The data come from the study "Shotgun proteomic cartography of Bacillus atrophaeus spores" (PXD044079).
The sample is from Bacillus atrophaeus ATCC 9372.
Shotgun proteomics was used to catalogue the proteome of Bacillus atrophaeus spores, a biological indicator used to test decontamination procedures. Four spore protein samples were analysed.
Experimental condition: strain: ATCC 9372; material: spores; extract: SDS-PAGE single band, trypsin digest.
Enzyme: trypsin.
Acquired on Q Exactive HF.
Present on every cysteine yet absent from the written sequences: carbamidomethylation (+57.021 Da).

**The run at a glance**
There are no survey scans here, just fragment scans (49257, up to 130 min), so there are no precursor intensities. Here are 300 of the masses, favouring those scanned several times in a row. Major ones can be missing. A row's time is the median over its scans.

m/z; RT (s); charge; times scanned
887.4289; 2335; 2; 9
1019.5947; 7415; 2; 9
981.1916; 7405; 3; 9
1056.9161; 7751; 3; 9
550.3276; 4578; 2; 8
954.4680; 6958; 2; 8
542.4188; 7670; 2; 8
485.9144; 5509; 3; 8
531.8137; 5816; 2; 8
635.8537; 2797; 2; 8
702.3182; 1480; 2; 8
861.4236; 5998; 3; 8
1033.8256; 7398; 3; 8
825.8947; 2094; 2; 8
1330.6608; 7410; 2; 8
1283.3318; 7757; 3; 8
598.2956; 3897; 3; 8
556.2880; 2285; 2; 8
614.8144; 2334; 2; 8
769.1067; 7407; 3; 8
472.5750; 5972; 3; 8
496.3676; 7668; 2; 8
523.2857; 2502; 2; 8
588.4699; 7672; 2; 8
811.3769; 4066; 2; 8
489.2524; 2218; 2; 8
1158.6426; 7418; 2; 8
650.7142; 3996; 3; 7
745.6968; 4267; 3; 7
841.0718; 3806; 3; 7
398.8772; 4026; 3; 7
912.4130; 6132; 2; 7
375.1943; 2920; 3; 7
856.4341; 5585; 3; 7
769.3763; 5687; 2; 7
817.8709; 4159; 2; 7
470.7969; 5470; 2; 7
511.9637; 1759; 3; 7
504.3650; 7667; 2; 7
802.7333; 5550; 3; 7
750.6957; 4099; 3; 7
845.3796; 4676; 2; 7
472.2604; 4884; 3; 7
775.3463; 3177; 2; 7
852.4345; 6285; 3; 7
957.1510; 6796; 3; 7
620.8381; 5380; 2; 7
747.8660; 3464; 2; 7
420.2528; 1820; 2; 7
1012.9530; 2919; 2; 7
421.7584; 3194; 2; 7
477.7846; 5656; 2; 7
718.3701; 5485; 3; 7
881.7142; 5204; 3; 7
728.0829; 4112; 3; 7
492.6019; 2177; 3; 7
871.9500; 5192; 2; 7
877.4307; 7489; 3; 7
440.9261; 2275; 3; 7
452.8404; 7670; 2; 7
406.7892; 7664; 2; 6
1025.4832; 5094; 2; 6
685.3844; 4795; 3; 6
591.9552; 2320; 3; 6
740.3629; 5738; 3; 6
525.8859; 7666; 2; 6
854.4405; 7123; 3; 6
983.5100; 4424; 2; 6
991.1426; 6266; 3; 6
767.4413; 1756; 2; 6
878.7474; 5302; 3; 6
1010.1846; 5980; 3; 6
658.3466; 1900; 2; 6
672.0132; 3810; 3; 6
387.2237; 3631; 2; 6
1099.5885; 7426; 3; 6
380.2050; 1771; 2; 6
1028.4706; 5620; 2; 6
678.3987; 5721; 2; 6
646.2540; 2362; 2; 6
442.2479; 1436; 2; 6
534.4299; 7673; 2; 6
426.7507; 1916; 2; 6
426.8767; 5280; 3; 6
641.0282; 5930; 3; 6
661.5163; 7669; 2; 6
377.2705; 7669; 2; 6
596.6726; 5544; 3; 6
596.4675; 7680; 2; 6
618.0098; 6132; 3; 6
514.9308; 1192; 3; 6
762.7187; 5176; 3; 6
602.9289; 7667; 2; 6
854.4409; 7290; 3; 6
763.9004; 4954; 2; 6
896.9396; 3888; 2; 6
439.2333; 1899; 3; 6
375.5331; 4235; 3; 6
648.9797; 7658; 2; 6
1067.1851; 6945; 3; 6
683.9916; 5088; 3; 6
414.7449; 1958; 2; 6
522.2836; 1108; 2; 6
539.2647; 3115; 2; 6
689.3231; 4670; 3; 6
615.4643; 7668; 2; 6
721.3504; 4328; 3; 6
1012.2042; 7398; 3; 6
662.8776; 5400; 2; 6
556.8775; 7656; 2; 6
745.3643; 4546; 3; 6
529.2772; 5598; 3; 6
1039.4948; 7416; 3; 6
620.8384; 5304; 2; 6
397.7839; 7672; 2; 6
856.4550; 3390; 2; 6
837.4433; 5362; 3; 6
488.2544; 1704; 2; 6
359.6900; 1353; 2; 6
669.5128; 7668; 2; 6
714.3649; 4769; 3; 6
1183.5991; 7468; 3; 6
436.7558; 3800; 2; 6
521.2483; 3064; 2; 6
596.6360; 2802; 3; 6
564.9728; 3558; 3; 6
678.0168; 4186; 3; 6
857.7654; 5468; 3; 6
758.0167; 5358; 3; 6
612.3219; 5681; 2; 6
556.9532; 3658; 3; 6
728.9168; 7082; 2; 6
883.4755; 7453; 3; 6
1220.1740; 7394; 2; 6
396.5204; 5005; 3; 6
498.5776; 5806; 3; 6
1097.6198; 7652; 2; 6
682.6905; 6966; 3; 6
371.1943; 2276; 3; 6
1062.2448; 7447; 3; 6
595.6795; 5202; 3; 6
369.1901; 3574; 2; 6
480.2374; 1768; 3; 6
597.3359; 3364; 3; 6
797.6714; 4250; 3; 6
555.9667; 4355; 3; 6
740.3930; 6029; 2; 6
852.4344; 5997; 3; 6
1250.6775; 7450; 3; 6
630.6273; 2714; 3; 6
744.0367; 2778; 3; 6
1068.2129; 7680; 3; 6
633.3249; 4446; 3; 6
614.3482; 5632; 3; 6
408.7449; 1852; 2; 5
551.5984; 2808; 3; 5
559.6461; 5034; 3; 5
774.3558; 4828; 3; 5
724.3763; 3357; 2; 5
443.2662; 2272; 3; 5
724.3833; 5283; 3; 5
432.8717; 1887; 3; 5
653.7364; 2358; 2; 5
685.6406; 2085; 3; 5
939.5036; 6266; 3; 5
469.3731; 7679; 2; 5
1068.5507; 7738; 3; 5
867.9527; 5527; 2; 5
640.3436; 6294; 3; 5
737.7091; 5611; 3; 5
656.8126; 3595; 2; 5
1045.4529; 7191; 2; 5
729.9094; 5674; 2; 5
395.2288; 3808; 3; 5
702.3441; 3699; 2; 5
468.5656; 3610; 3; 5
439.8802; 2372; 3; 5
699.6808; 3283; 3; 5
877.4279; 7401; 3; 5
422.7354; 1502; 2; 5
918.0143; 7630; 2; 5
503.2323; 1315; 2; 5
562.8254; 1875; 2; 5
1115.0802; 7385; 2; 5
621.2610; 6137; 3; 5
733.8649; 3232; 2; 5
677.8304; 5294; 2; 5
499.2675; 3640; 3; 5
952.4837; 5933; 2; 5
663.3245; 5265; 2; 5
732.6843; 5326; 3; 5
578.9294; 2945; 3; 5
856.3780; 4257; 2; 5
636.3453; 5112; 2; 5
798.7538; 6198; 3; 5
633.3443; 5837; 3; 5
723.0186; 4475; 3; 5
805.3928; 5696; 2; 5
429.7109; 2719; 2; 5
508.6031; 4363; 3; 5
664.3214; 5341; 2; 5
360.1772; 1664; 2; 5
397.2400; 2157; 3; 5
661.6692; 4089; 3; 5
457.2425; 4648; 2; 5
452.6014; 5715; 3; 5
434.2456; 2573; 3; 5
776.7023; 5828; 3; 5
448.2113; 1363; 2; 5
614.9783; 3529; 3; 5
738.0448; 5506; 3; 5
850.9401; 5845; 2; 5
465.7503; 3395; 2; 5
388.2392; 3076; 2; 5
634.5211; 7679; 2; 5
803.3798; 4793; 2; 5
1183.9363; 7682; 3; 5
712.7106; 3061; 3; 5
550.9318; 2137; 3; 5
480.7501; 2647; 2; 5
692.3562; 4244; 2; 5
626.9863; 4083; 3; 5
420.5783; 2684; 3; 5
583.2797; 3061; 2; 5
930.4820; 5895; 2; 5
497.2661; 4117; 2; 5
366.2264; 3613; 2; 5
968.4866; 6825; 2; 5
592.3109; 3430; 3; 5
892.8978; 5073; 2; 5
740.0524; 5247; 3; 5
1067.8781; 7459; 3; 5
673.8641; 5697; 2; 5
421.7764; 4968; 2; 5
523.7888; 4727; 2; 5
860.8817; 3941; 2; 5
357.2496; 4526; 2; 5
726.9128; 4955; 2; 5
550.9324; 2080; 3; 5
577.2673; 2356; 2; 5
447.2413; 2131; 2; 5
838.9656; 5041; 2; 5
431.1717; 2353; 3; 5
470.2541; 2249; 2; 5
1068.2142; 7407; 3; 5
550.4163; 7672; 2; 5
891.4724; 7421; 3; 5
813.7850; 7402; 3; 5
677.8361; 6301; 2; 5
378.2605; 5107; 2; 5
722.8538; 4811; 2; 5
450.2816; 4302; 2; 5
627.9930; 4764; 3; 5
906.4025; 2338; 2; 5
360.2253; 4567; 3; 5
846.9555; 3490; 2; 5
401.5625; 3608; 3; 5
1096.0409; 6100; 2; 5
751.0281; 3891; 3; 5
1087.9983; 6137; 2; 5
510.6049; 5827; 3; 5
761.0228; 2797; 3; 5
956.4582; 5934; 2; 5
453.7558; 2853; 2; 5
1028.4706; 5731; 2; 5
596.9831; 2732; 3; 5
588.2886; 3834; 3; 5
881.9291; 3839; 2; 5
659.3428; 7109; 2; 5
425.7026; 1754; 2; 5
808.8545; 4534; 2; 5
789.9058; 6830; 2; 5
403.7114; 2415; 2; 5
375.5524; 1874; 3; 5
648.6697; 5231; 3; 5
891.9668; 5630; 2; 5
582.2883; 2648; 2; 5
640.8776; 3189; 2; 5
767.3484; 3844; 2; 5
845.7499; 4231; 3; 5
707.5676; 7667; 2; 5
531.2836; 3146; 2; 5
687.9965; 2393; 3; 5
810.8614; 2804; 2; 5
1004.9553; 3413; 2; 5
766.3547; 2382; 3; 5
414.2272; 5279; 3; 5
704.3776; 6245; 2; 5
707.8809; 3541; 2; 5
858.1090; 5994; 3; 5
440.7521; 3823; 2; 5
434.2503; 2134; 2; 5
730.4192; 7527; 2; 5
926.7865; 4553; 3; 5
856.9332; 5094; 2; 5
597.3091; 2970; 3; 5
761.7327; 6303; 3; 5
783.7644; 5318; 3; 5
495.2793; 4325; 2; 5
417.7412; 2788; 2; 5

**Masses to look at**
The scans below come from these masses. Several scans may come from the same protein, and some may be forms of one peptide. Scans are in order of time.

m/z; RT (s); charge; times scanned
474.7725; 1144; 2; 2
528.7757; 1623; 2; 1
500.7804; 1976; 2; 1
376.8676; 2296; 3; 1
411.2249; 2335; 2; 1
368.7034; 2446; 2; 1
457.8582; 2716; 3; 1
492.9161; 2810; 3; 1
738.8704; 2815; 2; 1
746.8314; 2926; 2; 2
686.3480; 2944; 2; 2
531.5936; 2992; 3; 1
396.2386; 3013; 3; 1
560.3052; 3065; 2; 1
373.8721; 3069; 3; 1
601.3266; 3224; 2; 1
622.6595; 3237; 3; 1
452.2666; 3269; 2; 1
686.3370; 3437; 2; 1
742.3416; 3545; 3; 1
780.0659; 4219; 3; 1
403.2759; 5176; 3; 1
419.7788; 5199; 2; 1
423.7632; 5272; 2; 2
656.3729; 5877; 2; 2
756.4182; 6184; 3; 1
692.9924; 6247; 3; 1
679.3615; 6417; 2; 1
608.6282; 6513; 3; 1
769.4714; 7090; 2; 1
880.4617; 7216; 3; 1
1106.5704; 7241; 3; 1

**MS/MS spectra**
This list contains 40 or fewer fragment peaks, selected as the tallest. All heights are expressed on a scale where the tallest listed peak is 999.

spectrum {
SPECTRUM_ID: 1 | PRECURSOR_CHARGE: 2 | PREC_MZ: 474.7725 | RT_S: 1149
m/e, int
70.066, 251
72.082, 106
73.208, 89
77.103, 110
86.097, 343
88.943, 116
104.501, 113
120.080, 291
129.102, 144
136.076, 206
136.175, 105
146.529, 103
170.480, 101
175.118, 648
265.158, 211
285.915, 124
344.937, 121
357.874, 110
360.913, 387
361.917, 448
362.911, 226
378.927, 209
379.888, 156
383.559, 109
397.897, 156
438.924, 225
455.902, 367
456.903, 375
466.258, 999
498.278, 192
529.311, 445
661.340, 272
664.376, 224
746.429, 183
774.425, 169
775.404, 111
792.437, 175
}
Putative peptide: RQAAAYIR (99%)
Fragment annotation:
86.097,Imm-L/I
136.076,Imm-Y
175.118,y1+
466.258,parent-NH3++
498.278,b5+
661.340,b6+
664.376,y6+
746.429,a7+
774.425,b7+
775.404,y7-NH3+
792.437,y7+

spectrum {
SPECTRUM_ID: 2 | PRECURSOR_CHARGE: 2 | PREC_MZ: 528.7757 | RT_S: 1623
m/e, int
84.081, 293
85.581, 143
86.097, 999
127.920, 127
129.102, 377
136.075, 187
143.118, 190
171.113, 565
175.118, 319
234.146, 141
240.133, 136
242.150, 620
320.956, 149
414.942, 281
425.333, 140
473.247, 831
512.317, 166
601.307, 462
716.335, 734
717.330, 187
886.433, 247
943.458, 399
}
Putative peptide: IGAVDQPSNR (99%)
Fragment annotation:
86.097,Imm-L/I
143.118,a2+
171.113,b2+
175.118,y1+
242.150,b3+
473.247,y4+
601.307,y5+
716.335,y6+
886.433,y8+
943.458,y9+

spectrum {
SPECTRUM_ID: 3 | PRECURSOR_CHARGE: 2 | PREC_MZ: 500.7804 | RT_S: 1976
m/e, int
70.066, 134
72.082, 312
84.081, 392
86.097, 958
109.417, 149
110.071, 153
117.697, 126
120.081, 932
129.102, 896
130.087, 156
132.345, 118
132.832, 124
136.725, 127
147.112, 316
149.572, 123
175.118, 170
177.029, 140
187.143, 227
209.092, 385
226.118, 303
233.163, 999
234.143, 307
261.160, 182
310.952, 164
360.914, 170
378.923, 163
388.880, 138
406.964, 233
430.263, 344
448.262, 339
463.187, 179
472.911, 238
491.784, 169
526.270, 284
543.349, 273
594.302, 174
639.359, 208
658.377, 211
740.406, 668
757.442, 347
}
Putative peptide: FITLHNGAK (60%)
Fragment annotation:
84.081,Imm-K-NH3
86.097,Imm-L/I
110.071,Imm-H
120.081,Imm-F
129.102,y1-H2O+
130.087,y1-NH3+
147.112,y1+
233.163,a2+
261.160,b2+
491.784,parent-H2O++
526.270,y5+
639.359,y6+
740.406,y7+
Probably mixed in: NKVDLPVSK, charge 2, m/z 500.30; its peaks: y2+ 234.143, y4+ 430.263, y5+ 543.349, y6+ 658.377, y7+ 757.442

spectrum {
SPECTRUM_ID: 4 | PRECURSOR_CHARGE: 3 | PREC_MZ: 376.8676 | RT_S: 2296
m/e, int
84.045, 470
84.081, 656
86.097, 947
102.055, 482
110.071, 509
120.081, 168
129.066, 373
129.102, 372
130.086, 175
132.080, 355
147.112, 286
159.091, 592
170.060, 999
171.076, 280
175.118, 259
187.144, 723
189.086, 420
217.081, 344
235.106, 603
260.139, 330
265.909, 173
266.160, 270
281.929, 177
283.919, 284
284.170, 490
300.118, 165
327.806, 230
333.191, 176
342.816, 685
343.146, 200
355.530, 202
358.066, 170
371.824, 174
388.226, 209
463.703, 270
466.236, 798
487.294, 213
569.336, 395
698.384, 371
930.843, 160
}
Putative peptide: TDTIETAIHK (99%)
Fragment annotation:
84.045,Imm-E-H2O
84.081,Imm-K-NH3
86.097,Imm-L/I
102.055,Imm-E
110.071,Imm-H
129.102,y1-H2O+
130.086,y1-NH3+
147.112,y1+
189.086,a2+
217.081,b2+
266.160,y2-H2O+
284.170,y2+
300.118,b3-H2O+
569.336,y5+
698.384,y6+

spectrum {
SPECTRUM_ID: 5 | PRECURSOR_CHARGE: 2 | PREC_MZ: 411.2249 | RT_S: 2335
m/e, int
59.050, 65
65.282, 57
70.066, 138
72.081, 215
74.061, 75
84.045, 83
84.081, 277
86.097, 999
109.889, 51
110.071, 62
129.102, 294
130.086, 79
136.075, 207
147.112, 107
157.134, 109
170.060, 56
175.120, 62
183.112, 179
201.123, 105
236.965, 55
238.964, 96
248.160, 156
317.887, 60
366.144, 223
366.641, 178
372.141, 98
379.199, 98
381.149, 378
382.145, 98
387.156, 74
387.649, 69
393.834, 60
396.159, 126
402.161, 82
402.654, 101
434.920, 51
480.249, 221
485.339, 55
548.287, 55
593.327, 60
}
Putative peptide: EVITMTK (99%)
Fragment annotation:
72.081,Imm-V
74.061,Imm-T
84.045,Imm-E-H2O
84.081,Imm-K-NH3
86.097,Imm-L/I
129.102,y1-H2O+
130.086,y1-NH3+
147.112,y1+
201.123,a2+
248.160,y2+
379.199,y3+
480.249,y4+
593.327,y5+

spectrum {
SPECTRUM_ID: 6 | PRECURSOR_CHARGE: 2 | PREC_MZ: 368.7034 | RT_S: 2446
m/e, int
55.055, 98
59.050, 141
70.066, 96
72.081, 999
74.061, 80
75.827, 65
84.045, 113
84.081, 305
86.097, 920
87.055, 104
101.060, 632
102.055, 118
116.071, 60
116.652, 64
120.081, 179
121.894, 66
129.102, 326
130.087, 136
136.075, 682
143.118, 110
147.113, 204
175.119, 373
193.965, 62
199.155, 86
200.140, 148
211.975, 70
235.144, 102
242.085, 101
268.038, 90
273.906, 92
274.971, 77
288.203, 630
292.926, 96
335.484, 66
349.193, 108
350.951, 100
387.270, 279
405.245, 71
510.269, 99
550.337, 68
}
Putative peptide: unidentified

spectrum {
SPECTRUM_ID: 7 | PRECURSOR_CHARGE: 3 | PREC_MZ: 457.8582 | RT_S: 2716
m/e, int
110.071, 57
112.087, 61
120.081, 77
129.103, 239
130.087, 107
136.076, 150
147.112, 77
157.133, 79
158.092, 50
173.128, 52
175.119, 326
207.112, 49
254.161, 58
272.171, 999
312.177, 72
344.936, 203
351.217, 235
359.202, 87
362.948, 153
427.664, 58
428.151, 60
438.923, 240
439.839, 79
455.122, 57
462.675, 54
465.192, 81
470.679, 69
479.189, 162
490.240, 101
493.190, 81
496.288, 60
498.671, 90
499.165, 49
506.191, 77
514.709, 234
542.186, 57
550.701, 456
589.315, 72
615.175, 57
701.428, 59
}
Putative peptide: unknown

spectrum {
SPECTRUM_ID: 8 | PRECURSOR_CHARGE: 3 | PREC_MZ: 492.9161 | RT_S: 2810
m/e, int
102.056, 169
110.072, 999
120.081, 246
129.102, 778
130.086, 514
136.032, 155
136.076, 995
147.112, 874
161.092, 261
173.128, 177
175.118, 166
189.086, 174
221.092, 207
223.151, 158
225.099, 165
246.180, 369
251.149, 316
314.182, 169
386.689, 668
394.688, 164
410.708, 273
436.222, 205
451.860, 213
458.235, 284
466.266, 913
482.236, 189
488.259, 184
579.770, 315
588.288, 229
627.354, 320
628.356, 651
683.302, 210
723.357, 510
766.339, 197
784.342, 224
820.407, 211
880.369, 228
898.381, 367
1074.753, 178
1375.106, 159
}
Putative peptide: TSIHEDTNIGYVK (99%)
Fragment annotation:
102.056,Imm-E
110.072,Imm-H
129.102,y1-H2O+
130.086,y1-NH3+
136.076,Imm-Y
147.112,y1+
161.092,a2+
189.086,b2+
221.092,internal GY
246.180,y2+
251.149,internal IH
466.266,y4+
579.770,y10-NH3++
588.288,y10++
683.302,b6+
766.339,b7-H2O+
784.342,b7+
880.369,b8-H2O+
898.381,b8+

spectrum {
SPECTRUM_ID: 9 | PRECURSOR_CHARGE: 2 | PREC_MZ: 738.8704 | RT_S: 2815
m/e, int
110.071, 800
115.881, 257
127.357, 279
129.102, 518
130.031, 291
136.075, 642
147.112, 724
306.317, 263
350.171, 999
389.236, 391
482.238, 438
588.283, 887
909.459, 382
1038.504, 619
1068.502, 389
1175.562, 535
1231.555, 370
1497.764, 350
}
Putative peptide: TSIHEDTNIGYVK (99%)
Fragment annotation:
110.071,Imm-H
129.102,y1-H2O+
136.075,Imm-Y
147.112,y1+
588.283,y10++
909.459,y8+
1038.504,y9+
1068.502,b10+
1175.562,y10+
1231.555,b11+

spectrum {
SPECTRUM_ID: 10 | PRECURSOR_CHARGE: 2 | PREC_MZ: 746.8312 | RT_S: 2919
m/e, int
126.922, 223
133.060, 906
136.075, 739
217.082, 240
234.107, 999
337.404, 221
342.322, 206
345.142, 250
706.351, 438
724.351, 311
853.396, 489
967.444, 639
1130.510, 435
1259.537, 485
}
Putative peptide: VDHGTTIENYETN (99%)
Fragment annotation:
133.060,y1+
136.075,Imm-Y
217.082,y2-NH3+
234.107,y2+
345.142,y3-H2O+
706.351,b7-H2O+
724.351,b7+
853.396,b8+
967.444,b9+
1130.510,b10+
1259.537,b11+

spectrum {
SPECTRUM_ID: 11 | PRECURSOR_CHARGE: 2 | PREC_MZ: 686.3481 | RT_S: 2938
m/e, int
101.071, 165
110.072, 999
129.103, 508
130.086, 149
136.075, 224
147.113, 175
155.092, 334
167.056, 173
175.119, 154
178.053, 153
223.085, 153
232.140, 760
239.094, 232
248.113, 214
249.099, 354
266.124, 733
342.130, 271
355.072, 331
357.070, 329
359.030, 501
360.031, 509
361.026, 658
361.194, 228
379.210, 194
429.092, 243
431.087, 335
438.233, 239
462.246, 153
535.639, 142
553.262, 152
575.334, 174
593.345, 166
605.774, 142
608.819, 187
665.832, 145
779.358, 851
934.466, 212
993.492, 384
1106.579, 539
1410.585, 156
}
Putative peptide: HQITLPEDYQK (99%)
Fragment annotation:
101.071,Imm-Q
110.072,Imm-H
129.103,y1-H2O+
130.086,y1-NH3+
136.075,Imm-Y
147.113,y1+
248.113,b2-H2O+
249.099,b2-NH3+
266.124,b2+
342.130,internal PED
361.194,b3-H2O+
379.210,b3+
438.233,y3+
462.246,b4-H2O+
553.262,y4+
575.334,b5-H2O+
593.345,b5+
608.819,y10-H2O++
779.358,y6+
934.466,b8+
993.492,y8+
1106.579,y9+

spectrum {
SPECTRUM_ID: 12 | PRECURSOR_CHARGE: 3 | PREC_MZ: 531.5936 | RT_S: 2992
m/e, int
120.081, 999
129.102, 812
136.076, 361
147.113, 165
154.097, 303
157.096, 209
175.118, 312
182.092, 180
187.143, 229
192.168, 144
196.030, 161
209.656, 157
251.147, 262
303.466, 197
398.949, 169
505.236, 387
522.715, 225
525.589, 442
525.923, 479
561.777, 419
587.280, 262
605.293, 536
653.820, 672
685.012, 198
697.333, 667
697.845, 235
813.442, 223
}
Putative peptide: QASPSIFEEGERSR (90%)
Fragment annotation:
120.081,Imm-F
175.118,y1+
182.092,b2-H2O+
505.236,y8++
525.589,parent-H2O+++
525.923,parent-H2O+++ 13C
561.777,y9++
587.280,y5-NH3+
605.293,y10++
653.820,y11++
697.333,y12++

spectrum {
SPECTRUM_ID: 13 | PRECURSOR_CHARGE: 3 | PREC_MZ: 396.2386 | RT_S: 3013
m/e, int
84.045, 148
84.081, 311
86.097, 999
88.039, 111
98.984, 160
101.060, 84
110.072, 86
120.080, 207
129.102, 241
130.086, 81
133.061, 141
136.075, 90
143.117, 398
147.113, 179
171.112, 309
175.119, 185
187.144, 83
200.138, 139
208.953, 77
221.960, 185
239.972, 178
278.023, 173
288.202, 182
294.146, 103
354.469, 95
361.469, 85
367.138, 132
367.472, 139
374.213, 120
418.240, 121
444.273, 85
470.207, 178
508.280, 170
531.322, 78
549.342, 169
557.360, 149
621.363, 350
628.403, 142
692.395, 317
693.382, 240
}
Putative peptide: no confident match

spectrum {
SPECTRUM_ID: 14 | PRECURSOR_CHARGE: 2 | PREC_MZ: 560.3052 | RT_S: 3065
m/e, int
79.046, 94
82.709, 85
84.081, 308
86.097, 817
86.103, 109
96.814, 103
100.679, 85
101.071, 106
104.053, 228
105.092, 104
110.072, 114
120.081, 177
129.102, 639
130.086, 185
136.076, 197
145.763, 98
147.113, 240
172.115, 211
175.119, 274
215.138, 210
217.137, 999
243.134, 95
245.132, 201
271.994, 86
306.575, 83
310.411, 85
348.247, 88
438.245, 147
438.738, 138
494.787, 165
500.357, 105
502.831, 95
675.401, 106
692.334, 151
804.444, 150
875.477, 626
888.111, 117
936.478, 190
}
Putative peptide: MIAEQIMKR (99%)
Fragment annotation:
84.081,Imm-K-NH3
86.097,Imm-L/I
101.071,Imm-Q
104.053,Imm-M
175.119,y1+
217.137,a2+
245.132,b2+
438.245,y7++
494.787,y8++
675.401,y5+
804.444,y6+
875.477,y7+

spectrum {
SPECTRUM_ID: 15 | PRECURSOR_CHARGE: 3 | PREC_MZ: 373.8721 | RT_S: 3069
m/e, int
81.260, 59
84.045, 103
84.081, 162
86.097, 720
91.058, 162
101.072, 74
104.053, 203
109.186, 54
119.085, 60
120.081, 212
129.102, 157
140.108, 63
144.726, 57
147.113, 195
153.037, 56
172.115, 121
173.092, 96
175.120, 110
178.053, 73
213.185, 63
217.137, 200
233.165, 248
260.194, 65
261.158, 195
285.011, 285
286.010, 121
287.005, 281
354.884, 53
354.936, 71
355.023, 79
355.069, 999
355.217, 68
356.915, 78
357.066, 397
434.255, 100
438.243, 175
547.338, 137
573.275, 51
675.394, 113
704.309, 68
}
The same neutral mass as scan 14, at another charge and at about the same time. Shared peaks include that scan's y1+, y5+ and y7++.
Putative peptide: MIAEQIMKR (99%)
Fragment annotation:
84.045,Imm-E-H2O
84.081,Imm-K-NH3
86.097,Imm-L/I
101.072,Imm-Q
104.053,Imm-M
175.120,y1+
217.137,a2+
434.255,y3+
438.243,y7++
547.338,y4+
573.275,b5+
675.394,y5+

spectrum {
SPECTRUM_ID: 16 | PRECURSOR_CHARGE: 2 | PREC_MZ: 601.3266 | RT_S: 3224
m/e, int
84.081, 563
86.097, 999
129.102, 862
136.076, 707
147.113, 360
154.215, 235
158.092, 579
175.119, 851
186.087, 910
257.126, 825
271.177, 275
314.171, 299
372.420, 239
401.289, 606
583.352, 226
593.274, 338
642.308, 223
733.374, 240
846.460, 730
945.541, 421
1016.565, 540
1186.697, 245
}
Putative peptide: NAAVIQTDIEK (99%)
Fragment annotation:
84.081,Imm-K-NH3
86.097,Imm-L/I
129.102,y1-H2O+
147.113,y1+
158.092,a2+
186.087,b2+
257.126,b3+
733.374,y6+
846.460,y7+
1016.565,y9+

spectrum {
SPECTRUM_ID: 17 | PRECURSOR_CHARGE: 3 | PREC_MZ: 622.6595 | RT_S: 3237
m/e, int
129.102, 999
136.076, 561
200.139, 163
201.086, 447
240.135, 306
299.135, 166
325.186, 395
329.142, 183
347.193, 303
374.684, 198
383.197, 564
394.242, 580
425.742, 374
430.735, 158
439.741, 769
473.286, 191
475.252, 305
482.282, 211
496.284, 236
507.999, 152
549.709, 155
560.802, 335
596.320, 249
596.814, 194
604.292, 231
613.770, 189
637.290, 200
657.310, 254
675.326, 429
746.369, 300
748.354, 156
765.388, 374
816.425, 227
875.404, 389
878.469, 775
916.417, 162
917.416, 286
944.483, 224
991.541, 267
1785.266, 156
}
Putative peptide: KLQHEELLEAAEQKEA (99%)
Fragment annotation:
201.086,y2-H2O+
347.193,y3+
374.684,b6-NH3++
383.197,b6++
430.735,b7-H2O++
439.741,b7++
475.252,y4+
496.284,b8++
560.802,b9++
596.320,b10++
604.292,y5+
657.310,y6-H2O+
675.326,y6+
746.369,y7+
748.354,b6-NH3+
765.388,b6+
875.404,y8+
878.469,b7+
991.541,b8+

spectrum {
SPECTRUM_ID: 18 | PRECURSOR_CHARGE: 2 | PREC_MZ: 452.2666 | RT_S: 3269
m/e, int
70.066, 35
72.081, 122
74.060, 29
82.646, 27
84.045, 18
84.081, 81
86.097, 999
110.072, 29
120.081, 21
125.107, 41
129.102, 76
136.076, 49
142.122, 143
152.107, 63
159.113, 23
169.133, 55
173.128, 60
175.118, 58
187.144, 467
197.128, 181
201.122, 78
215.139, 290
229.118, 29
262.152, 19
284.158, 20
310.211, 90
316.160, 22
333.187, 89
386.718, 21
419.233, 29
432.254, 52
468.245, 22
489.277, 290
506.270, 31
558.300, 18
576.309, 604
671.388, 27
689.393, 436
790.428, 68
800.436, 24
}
Putative peptide: LTLSGVASR (99%)
Fragment annotation:
72.081,Imm-V
74.060,Imm-T
86.097,Imm-L/I
173.128,internal LS-CO
175.118,y1+
187.144,a2+
197.128,b2-H2O+
201.122,internal LS
215.139,b2+
262.152,y2+
310.211,b3-H2O+
316.160,y3-NH3+
333.187,y3+
386.718,y8-H2O++
432.254,y4+
489.277,y5+
558.300,y6-H2O+
576.309,y6+
671.388,y7-H2O+
689.393,y7+

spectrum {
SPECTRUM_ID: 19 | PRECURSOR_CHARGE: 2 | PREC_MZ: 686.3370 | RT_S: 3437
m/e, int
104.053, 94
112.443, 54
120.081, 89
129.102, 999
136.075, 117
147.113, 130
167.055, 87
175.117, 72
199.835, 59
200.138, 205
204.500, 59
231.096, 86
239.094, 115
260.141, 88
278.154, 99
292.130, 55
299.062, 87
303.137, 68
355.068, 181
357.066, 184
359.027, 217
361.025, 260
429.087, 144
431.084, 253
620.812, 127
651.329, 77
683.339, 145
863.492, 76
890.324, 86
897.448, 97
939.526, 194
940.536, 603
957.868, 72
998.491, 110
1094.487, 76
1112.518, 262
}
Putative peptide: MKNTVDYIEMK (99%)
Fragment annotation:
104.053,Imm-M
129.102,y1-H2O+
136.075,Imm-Y
147.113,y1+
260.141,b2+
278.154,y2+
620.812,y10++
683.339,y5+
897.448,y7+
998.491,y8+
1112.518,y9+

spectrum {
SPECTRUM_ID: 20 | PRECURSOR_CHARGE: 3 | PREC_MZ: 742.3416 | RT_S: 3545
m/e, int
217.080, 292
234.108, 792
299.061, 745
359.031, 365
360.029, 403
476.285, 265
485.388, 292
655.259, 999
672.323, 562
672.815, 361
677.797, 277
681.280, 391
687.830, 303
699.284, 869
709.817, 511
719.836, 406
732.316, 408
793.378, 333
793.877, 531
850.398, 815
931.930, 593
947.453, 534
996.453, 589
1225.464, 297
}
Putative peptide: YLNGERVDHGTTIENYETN (90%)
Fragment annotation:
217.080,y2-NH3+
234.108,y2+
672.323,b12++
793.378,b14++
793.877,b14++ 13C
850.398,b15++
931.930,b16++
947.453,b8+
996.453,b17++

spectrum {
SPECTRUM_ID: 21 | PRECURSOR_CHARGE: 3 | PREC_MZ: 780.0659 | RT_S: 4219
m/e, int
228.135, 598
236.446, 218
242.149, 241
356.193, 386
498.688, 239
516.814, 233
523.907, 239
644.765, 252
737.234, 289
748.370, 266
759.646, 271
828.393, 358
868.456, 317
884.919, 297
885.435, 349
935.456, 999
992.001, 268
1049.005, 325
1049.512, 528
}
Putative peptide: GAINITICNIDHQNKADAEIK (90%)
Fragment annotation:
228.135,internal IN
242.149,b3+
356.193,b4+
748.370,y13++
828.393,y14++
884.919,y15++
935.456,y16++
992.001,y17++
1049.005,y18++
1049.512,y18++ 13C

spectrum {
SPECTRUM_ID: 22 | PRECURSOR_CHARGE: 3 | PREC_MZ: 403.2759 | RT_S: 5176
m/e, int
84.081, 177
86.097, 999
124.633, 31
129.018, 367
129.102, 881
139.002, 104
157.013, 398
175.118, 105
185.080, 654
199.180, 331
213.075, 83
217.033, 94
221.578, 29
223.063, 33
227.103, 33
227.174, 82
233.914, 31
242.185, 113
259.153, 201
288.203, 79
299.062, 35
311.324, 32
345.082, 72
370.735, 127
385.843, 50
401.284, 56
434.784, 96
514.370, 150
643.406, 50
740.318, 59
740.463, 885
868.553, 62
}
Putative peptide: IILKPELIIR (99%)
Fragment annotation:
84.081,Imm-K-NH3
86.097,Imm-L/I
175.118,y1+
199.180,a2+
227.103,internal PE
227.174,b2+
242.185,internal LK
288.203,y2+
370.735,y6++
401.284,y3+
434.784,y7++
514.370,y4+
643.406,y5+
740.463,y6+
868.553,y7+

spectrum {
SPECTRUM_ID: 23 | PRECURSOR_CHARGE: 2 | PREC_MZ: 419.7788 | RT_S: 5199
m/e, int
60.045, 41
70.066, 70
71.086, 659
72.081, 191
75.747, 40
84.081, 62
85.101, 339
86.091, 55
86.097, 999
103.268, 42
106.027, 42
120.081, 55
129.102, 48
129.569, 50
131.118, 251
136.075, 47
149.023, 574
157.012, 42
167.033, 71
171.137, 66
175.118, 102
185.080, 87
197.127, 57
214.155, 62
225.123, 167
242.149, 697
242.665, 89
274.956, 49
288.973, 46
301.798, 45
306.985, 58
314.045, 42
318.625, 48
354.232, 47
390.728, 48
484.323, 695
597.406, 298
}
Putative peptide: LQIPVLR (95%)
Fragment annotation:
70.066,Imm-P
72.081,Imm-V
86.097,Imm-L/I
175.118,y1+
197.127,internal PV
214.155,a2+
225.123,b2-NH3+
242.149,b2+
242.665,y4++
484.323,y4+
597.406,y5+

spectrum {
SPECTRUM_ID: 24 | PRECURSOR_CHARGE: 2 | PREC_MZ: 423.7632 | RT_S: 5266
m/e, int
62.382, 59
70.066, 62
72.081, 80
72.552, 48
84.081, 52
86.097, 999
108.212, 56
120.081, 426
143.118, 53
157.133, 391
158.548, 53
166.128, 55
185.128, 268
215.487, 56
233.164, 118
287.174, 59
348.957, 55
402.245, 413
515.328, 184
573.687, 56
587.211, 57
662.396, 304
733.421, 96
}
Putative peptide: IAFLGGIR (99%)
Fragment annotation:
86.097,Imm-L/I
120.081,Imm-F
157.133,a2+
185.128,b2+
402.245,y4+
515.328,y5+
662.396,y6+

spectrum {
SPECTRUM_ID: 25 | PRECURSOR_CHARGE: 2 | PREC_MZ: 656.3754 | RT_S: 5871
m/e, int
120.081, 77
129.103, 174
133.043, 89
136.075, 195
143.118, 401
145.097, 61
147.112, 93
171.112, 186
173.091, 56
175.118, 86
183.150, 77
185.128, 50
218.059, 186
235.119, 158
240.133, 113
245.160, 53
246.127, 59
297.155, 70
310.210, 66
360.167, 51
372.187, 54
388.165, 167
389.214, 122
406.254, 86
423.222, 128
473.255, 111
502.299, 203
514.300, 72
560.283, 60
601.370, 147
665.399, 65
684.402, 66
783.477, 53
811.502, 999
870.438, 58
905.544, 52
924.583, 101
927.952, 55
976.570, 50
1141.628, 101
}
Putative peptide: GIGCLPIVLNQK (99%)
Fragment annotation:
129.103,y1-H2O+
133.043,Imm-C(cam)
143.118,a2+
147.112,y1+
171.112,b2+
218.059,internal GC
310.210,internal PIV
360.167,a4+
372.187,y3-NH3+
388.165,b4+
389.214,y3+
406.254,y7++
502.299,y4+
601.370,y5+
665.399,internal PIVLNQ
811.502,y7+
924.583,y8+
1141.628,y10+

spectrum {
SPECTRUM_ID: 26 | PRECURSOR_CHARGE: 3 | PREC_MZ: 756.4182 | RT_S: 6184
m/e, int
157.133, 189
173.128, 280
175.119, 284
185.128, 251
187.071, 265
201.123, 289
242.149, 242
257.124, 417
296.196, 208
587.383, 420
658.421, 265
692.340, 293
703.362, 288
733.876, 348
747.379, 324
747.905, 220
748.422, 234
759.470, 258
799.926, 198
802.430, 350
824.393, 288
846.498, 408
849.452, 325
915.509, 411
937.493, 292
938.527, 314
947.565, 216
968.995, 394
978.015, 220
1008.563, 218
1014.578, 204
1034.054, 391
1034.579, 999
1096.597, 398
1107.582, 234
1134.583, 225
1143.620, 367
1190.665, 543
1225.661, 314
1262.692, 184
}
Putative peptide: VTLQQVAEHAGVSTSTASLIVR (99%)
Fragment annotation:
173.128,a2+
175.119,y1+
201.123,b2+
242.149,internal LQ
257.124,internal QQ
296.196,b3-H2O+
587.383,y5+
658.421,y6+
759.470,y7+
799.926,y16++
846.498,y8+
849.452,y17++
968.995,y19-NH3++
1034.054,y20++
1034.579,y10+
1134.583,b11+
1190.665,y12+

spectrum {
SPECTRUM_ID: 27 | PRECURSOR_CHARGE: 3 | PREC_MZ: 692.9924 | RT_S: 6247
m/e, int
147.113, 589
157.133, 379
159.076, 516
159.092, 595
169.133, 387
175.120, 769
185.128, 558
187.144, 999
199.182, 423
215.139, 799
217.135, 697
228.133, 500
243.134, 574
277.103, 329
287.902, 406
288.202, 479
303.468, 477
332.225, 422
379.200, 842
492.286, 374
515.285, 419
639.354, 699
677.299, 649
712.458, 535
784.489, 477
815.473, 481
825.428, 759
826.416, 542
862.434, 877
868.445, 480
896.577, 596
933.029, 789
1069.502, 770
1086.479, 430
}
Putative peptide: GKGSATEFTEDEWFITMK (90%)
Fragment annotation:
147.113,y1+
159.092,Imm-W
379.200,y3+
492.286,y4+
639.354,y5+
825.428,y6+
1069.502,y8+

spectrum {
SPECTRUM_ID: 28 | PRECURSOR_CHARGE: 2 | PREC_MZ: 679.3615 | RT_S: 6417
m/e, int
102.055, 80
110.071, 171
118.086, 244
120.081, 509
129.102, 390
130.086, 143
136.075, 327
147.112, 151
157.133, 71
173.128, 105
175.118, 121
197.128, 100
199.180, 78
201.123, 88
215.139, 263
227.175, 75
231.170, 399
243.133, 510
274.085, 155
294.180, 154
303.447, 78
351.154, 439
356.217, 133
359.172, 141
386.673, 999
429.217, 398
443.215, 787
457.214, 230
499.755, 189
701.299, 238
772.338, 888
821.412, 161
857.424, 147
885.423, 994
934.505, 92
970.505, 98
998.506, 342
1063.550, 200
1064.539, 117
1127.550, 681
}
Putative peptide: RGDGAPM[+15.9949]AIIELV (99%)
Fragment annotation:
102.055,Imm-E
118.086,y1+
199.180,internal II-CO
215.139,internal IE-CO
227.175,internal II
231.170,y2+
243.133,internal IE
351.154,b7++
356.217,internal IIE
386.673,b8++
429.217,a5+
443.215,b9++
457.214,b5+
499.755,b10++
701.299,b7+
772.338,b8+
857.424,a9+
885.423,b9+
934.505,b10-CH4SO+
970.505,a10+
998.506,b10+
1063.550,b11-CH4SO+
1127.550,b11+

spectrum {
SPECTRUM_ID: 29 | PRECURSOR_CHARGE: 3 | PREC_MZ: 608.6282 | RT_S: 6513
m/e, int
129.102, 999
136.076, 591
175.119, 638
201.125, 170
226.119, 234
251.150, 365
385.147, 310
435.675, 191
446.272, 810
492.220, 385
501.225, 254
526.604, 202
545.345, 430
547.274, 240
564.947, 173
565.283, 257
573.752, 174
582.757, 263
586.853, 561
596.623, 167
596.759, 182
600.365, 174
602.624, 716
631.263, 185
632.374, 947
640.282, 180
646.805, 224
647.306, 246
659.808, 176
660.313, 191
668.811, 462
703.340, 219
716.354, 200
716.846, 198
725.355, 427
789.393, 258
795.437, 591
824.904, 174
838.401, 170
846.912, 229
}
Putative peptide: no reliable match

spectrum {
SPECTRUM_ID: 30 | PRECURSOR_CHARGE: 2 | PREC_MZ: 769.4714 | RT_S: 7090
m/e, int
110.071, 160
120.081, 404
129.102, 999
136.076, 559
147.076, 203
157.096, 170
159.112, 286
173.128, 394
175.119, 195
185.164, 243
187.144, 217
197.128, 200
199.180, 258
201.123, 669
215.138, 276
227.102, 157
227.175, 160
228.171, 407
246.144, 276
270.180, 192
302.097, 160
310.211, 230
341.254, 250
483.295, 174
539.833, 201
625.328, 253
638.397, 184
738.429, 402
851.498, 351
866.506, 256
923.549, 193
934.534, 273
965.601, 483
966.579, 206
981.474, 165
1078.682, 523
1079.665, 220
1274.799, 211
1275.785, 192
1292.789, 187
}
Putative peptide: VKLPPMSIVLITVGA (99%)
Fragment annotation:
147.076,y2+
228.171,b2+
246.144,y3+
341.254,b3+
483.295,b9++
539.833,b10++
638.397,b12-NH3++
866.506,b8+
965.601,b9+
1078.682,b10+
1274.799,b12-H2O+
1275.785,b12-NH3+
1292.789,b12+

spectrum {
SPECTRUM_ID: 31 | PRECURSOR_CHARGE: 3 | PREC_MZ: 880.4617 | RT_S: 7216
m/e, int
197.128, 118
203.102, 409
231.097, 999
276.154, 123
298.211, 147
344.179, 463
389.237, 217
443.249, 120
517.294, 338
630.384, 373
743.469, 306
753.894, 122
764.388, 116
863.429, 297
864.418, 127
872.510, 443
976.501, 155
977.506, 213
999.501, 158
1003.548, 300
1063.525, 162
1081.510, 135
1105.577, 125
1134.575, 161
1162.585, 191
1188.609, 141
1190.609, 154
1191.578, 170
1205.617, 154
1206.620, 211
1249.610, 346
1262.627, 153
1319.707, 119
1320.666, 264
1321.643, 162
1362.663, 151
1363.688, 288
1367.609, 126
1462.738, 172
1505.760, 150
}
Putative peptide: TEIVSLPHDITIADMMEIIQIEK (99%)
Fragment annotation:
203.102,a2+
231.097,b2+
276.154,y2+
344.179,b3+
389.237,y3+
443.249,b4+
517.294,y4+
630.384,y5+
743.469,y6+
872.510,y7+
1003.548,y8+
1105.577,b10+
1134.575,y9+
1188.609,b11-H2O+
1206.620,b11+
1249.610,y10+
1319.707,b12+
1320.666,y11+
1505.760,b14+

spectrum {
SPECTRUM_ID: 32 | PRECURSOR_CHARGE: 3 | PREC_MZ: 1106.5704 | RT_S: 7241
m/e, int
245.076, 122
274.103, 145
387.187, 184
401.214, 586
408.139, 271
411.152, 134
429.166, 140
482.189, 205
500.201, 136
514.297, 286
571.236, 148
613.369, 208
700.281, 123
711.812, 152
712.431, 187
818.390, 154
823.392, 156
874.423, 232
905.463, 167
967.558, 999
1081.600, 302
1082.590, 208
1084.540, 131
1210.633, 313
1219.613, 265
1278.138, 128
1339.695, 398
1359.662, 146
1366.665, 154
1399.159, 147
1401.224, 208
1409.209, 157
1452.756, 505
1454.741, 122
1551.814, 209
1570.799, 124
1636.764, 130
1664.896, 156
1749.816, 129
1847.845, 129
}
Putative peptide: QTDTAAELTADGEHVLLVLEENPSAVVLPER selected as M+1 (90%)
Fragment annotation:
401.214,y3+
429.166,b4-NH3+
500.201,b5-NH3+
514.297,y4+
571.236,b6-NH3+
613.369,y5+
700.281,b7-NH3+
711.812,b14-H2O++
712.431,y6+
818.390,b16-NH3++
874.423,b17-H2O++
967.558,y9+
1081.600,y10+
1210.633,y11+
1339.695,y12+
1452.756,y13+
1551.814,y14+
1664.896,y15+

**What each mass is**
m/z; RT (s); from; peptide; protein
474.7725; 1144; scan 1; RQAAAYIR; rplQ
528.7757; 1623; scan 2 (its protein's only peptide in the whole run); IGAVDQPSNR; TagO (A0ABM5M1X1) (rests on one peptide)
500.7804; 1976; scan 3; FITLHNGAK (uncertain); Knr4/Smi1-like domain-containing protein (A0ABM5LX98), if the peptide is right
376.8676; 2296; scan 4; TDTIETAIHK; Acetoin degradation regulation pathway protein (A0ABN3ZBE6)
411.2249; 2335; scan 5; EVITMTK; Acetoin degradation regulation pathway protein (A0ABN3ZBE6)
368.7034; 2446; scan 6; no label; -
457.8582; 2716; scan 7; no label; -
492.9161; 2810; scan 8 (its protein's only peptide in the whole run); TSIHEDTNIGYVK; Catechol-2,3-dioxygenase subunit (A0ABM5LTY2) (rests on one peptide)
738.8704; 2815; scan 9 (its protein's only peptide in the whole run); TSIHEDTNIGYVK; Catechol-2,3-dioxygenase subunit (A0ABM5LTY2) (rests on one peptide)
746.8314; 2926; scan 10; VDHGTTIENYETN; rsbW
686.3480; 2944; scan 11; HQITLPEDYQK; Knr4/Smi1-like domain-containing protein (A0ABM5LX98)
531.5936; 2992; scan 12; QASPSIFEEGERSR; Acetoin degradation regulation pathway protein (A0ABN3ZBE6)
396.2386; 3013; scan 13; no label; -
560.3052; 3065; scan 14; MIAEQIMKR; Acetoin degradation regulation pathway protein (A0ABN3ZBE6)
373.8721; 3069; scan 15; MIAEQIMKR; Acetoin degradation regulation pathway protein (A0ABN3ZBE6)
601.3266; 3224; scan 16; NAAVIQTDIEK; non-reducing end alpha-L-arabinofuranosidase (A0ABM5LZJ5)
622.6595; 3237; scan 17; KLQHEELLEAAEQKEA; Transporter or sensor (A0ABM5LUU9)
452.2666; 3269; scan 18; LTLSGVASR; rsbW
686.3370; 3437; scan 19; MKNTVDYIEMK; rsbW
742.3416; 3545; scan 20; YLNGERVDHGTTIENYETN; rsbW
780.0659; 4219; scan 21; GAINITICNIDHQNKADAEIK; non-reducing end alpha-L-arabinofuranosidase (A0ABM5LZJ5)
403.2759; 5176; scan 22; IILKPELIIR; Transcriptional regulator (A0ABM5LTS6)
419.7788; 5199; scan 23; LQIPVLR; non-reducing end alpha-L-arabinofuranosidase (A0ABM5LZJ5)
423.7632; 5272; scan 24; IAFLGGIR; Transcriptional regulator (A0ABM5LTS6)
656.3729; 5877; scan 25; GIGCLPIVLNQK; Acetoin degradation regulation pathway protein (A0ABN3ZBE6)
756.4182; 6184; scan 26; VTLQQVAEHAGVSTSTASLIVR; Transcriptional regulator (A0ABM5LTS6)
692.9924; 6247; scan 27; GKGSATEFTEDEWFITMK; non-reducing end alpha-L-arabinofuranosidase (A0ABM5LZJ5)
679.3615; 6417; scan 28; RGDGAPM[+15.9949]AIIELV; rplQ
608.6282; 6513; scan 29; no label; -
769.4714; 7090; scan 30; VKLPPMSIVLITVGA; non-reducing end alpha-L-arabinofuranosidase (A0ABM5LZJ5)
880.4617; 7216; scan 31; TEIVSLPHDITIADMMEIIQIEK; Transporter or sensor (A0ABM5LUU9)
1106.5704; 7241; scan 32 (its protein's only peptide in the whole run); QTDTAAELTADGEHVLLVLEENPSAVVLPER selected as M+1; Catechol-2,3-dioxygenase subunit (A0ABM5LTY2) (rests on one peptide)

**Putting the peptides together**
- Scans 1 and 28: 2 peptides of Large ribosomal subunit protein bL17 (rplQ, A0ABN3ZHH9). These scans cover residues 60-67 and 108-120 of its 120 residues.
- Scans 4, 5, 12, 14, 15 and 25: 5 peptides of Acetoin degradation regulation pathway protein (BATR1942_12660, A0ABN3ZBE6). These scans cover residues 1-26, 55-68 and 102-113 of its 214 residues.
- Scans 8, 9 and 32: 2 peptides of Catechol-2,3-dioxygenase subunit (BATR1942_01735, A0ABM5LTY2). These scans cover residues 2-14 and 38-68 of its 285 residues.
- Scans 10, 18, 19 and 20: 4 peptides of Serine-protein kinase RsbW (rsbW, A0ABN3ZH76). These scans cover residues 1-11, 24-32 and 142-160 of its 160 residues.
- Scans 16, 21, 23, 27 and 30: 5 peptides of non-reducing end alpha-L-arabinofuranosidase (BATR1942_12015, A0ABM5LZJ5). These scans cover residues 4-14, 62-68, 247-264, 410-430 and 479-493 of its 493 residues.
- Scans 17 and 31: 2 peptides of Transporter or sensor (BATR1942_02405, A0ABM5LUU9). These scans cover residues 224-246 and 429-444 of its 444 residues.
- Scans 22, 24 and 26: 3 peptides of Transcriptional regulator (BATR1942_01505, A0ABM5LTS6). These scans cover residues 9-30, 187-194 and 325-334 of its 337 residues.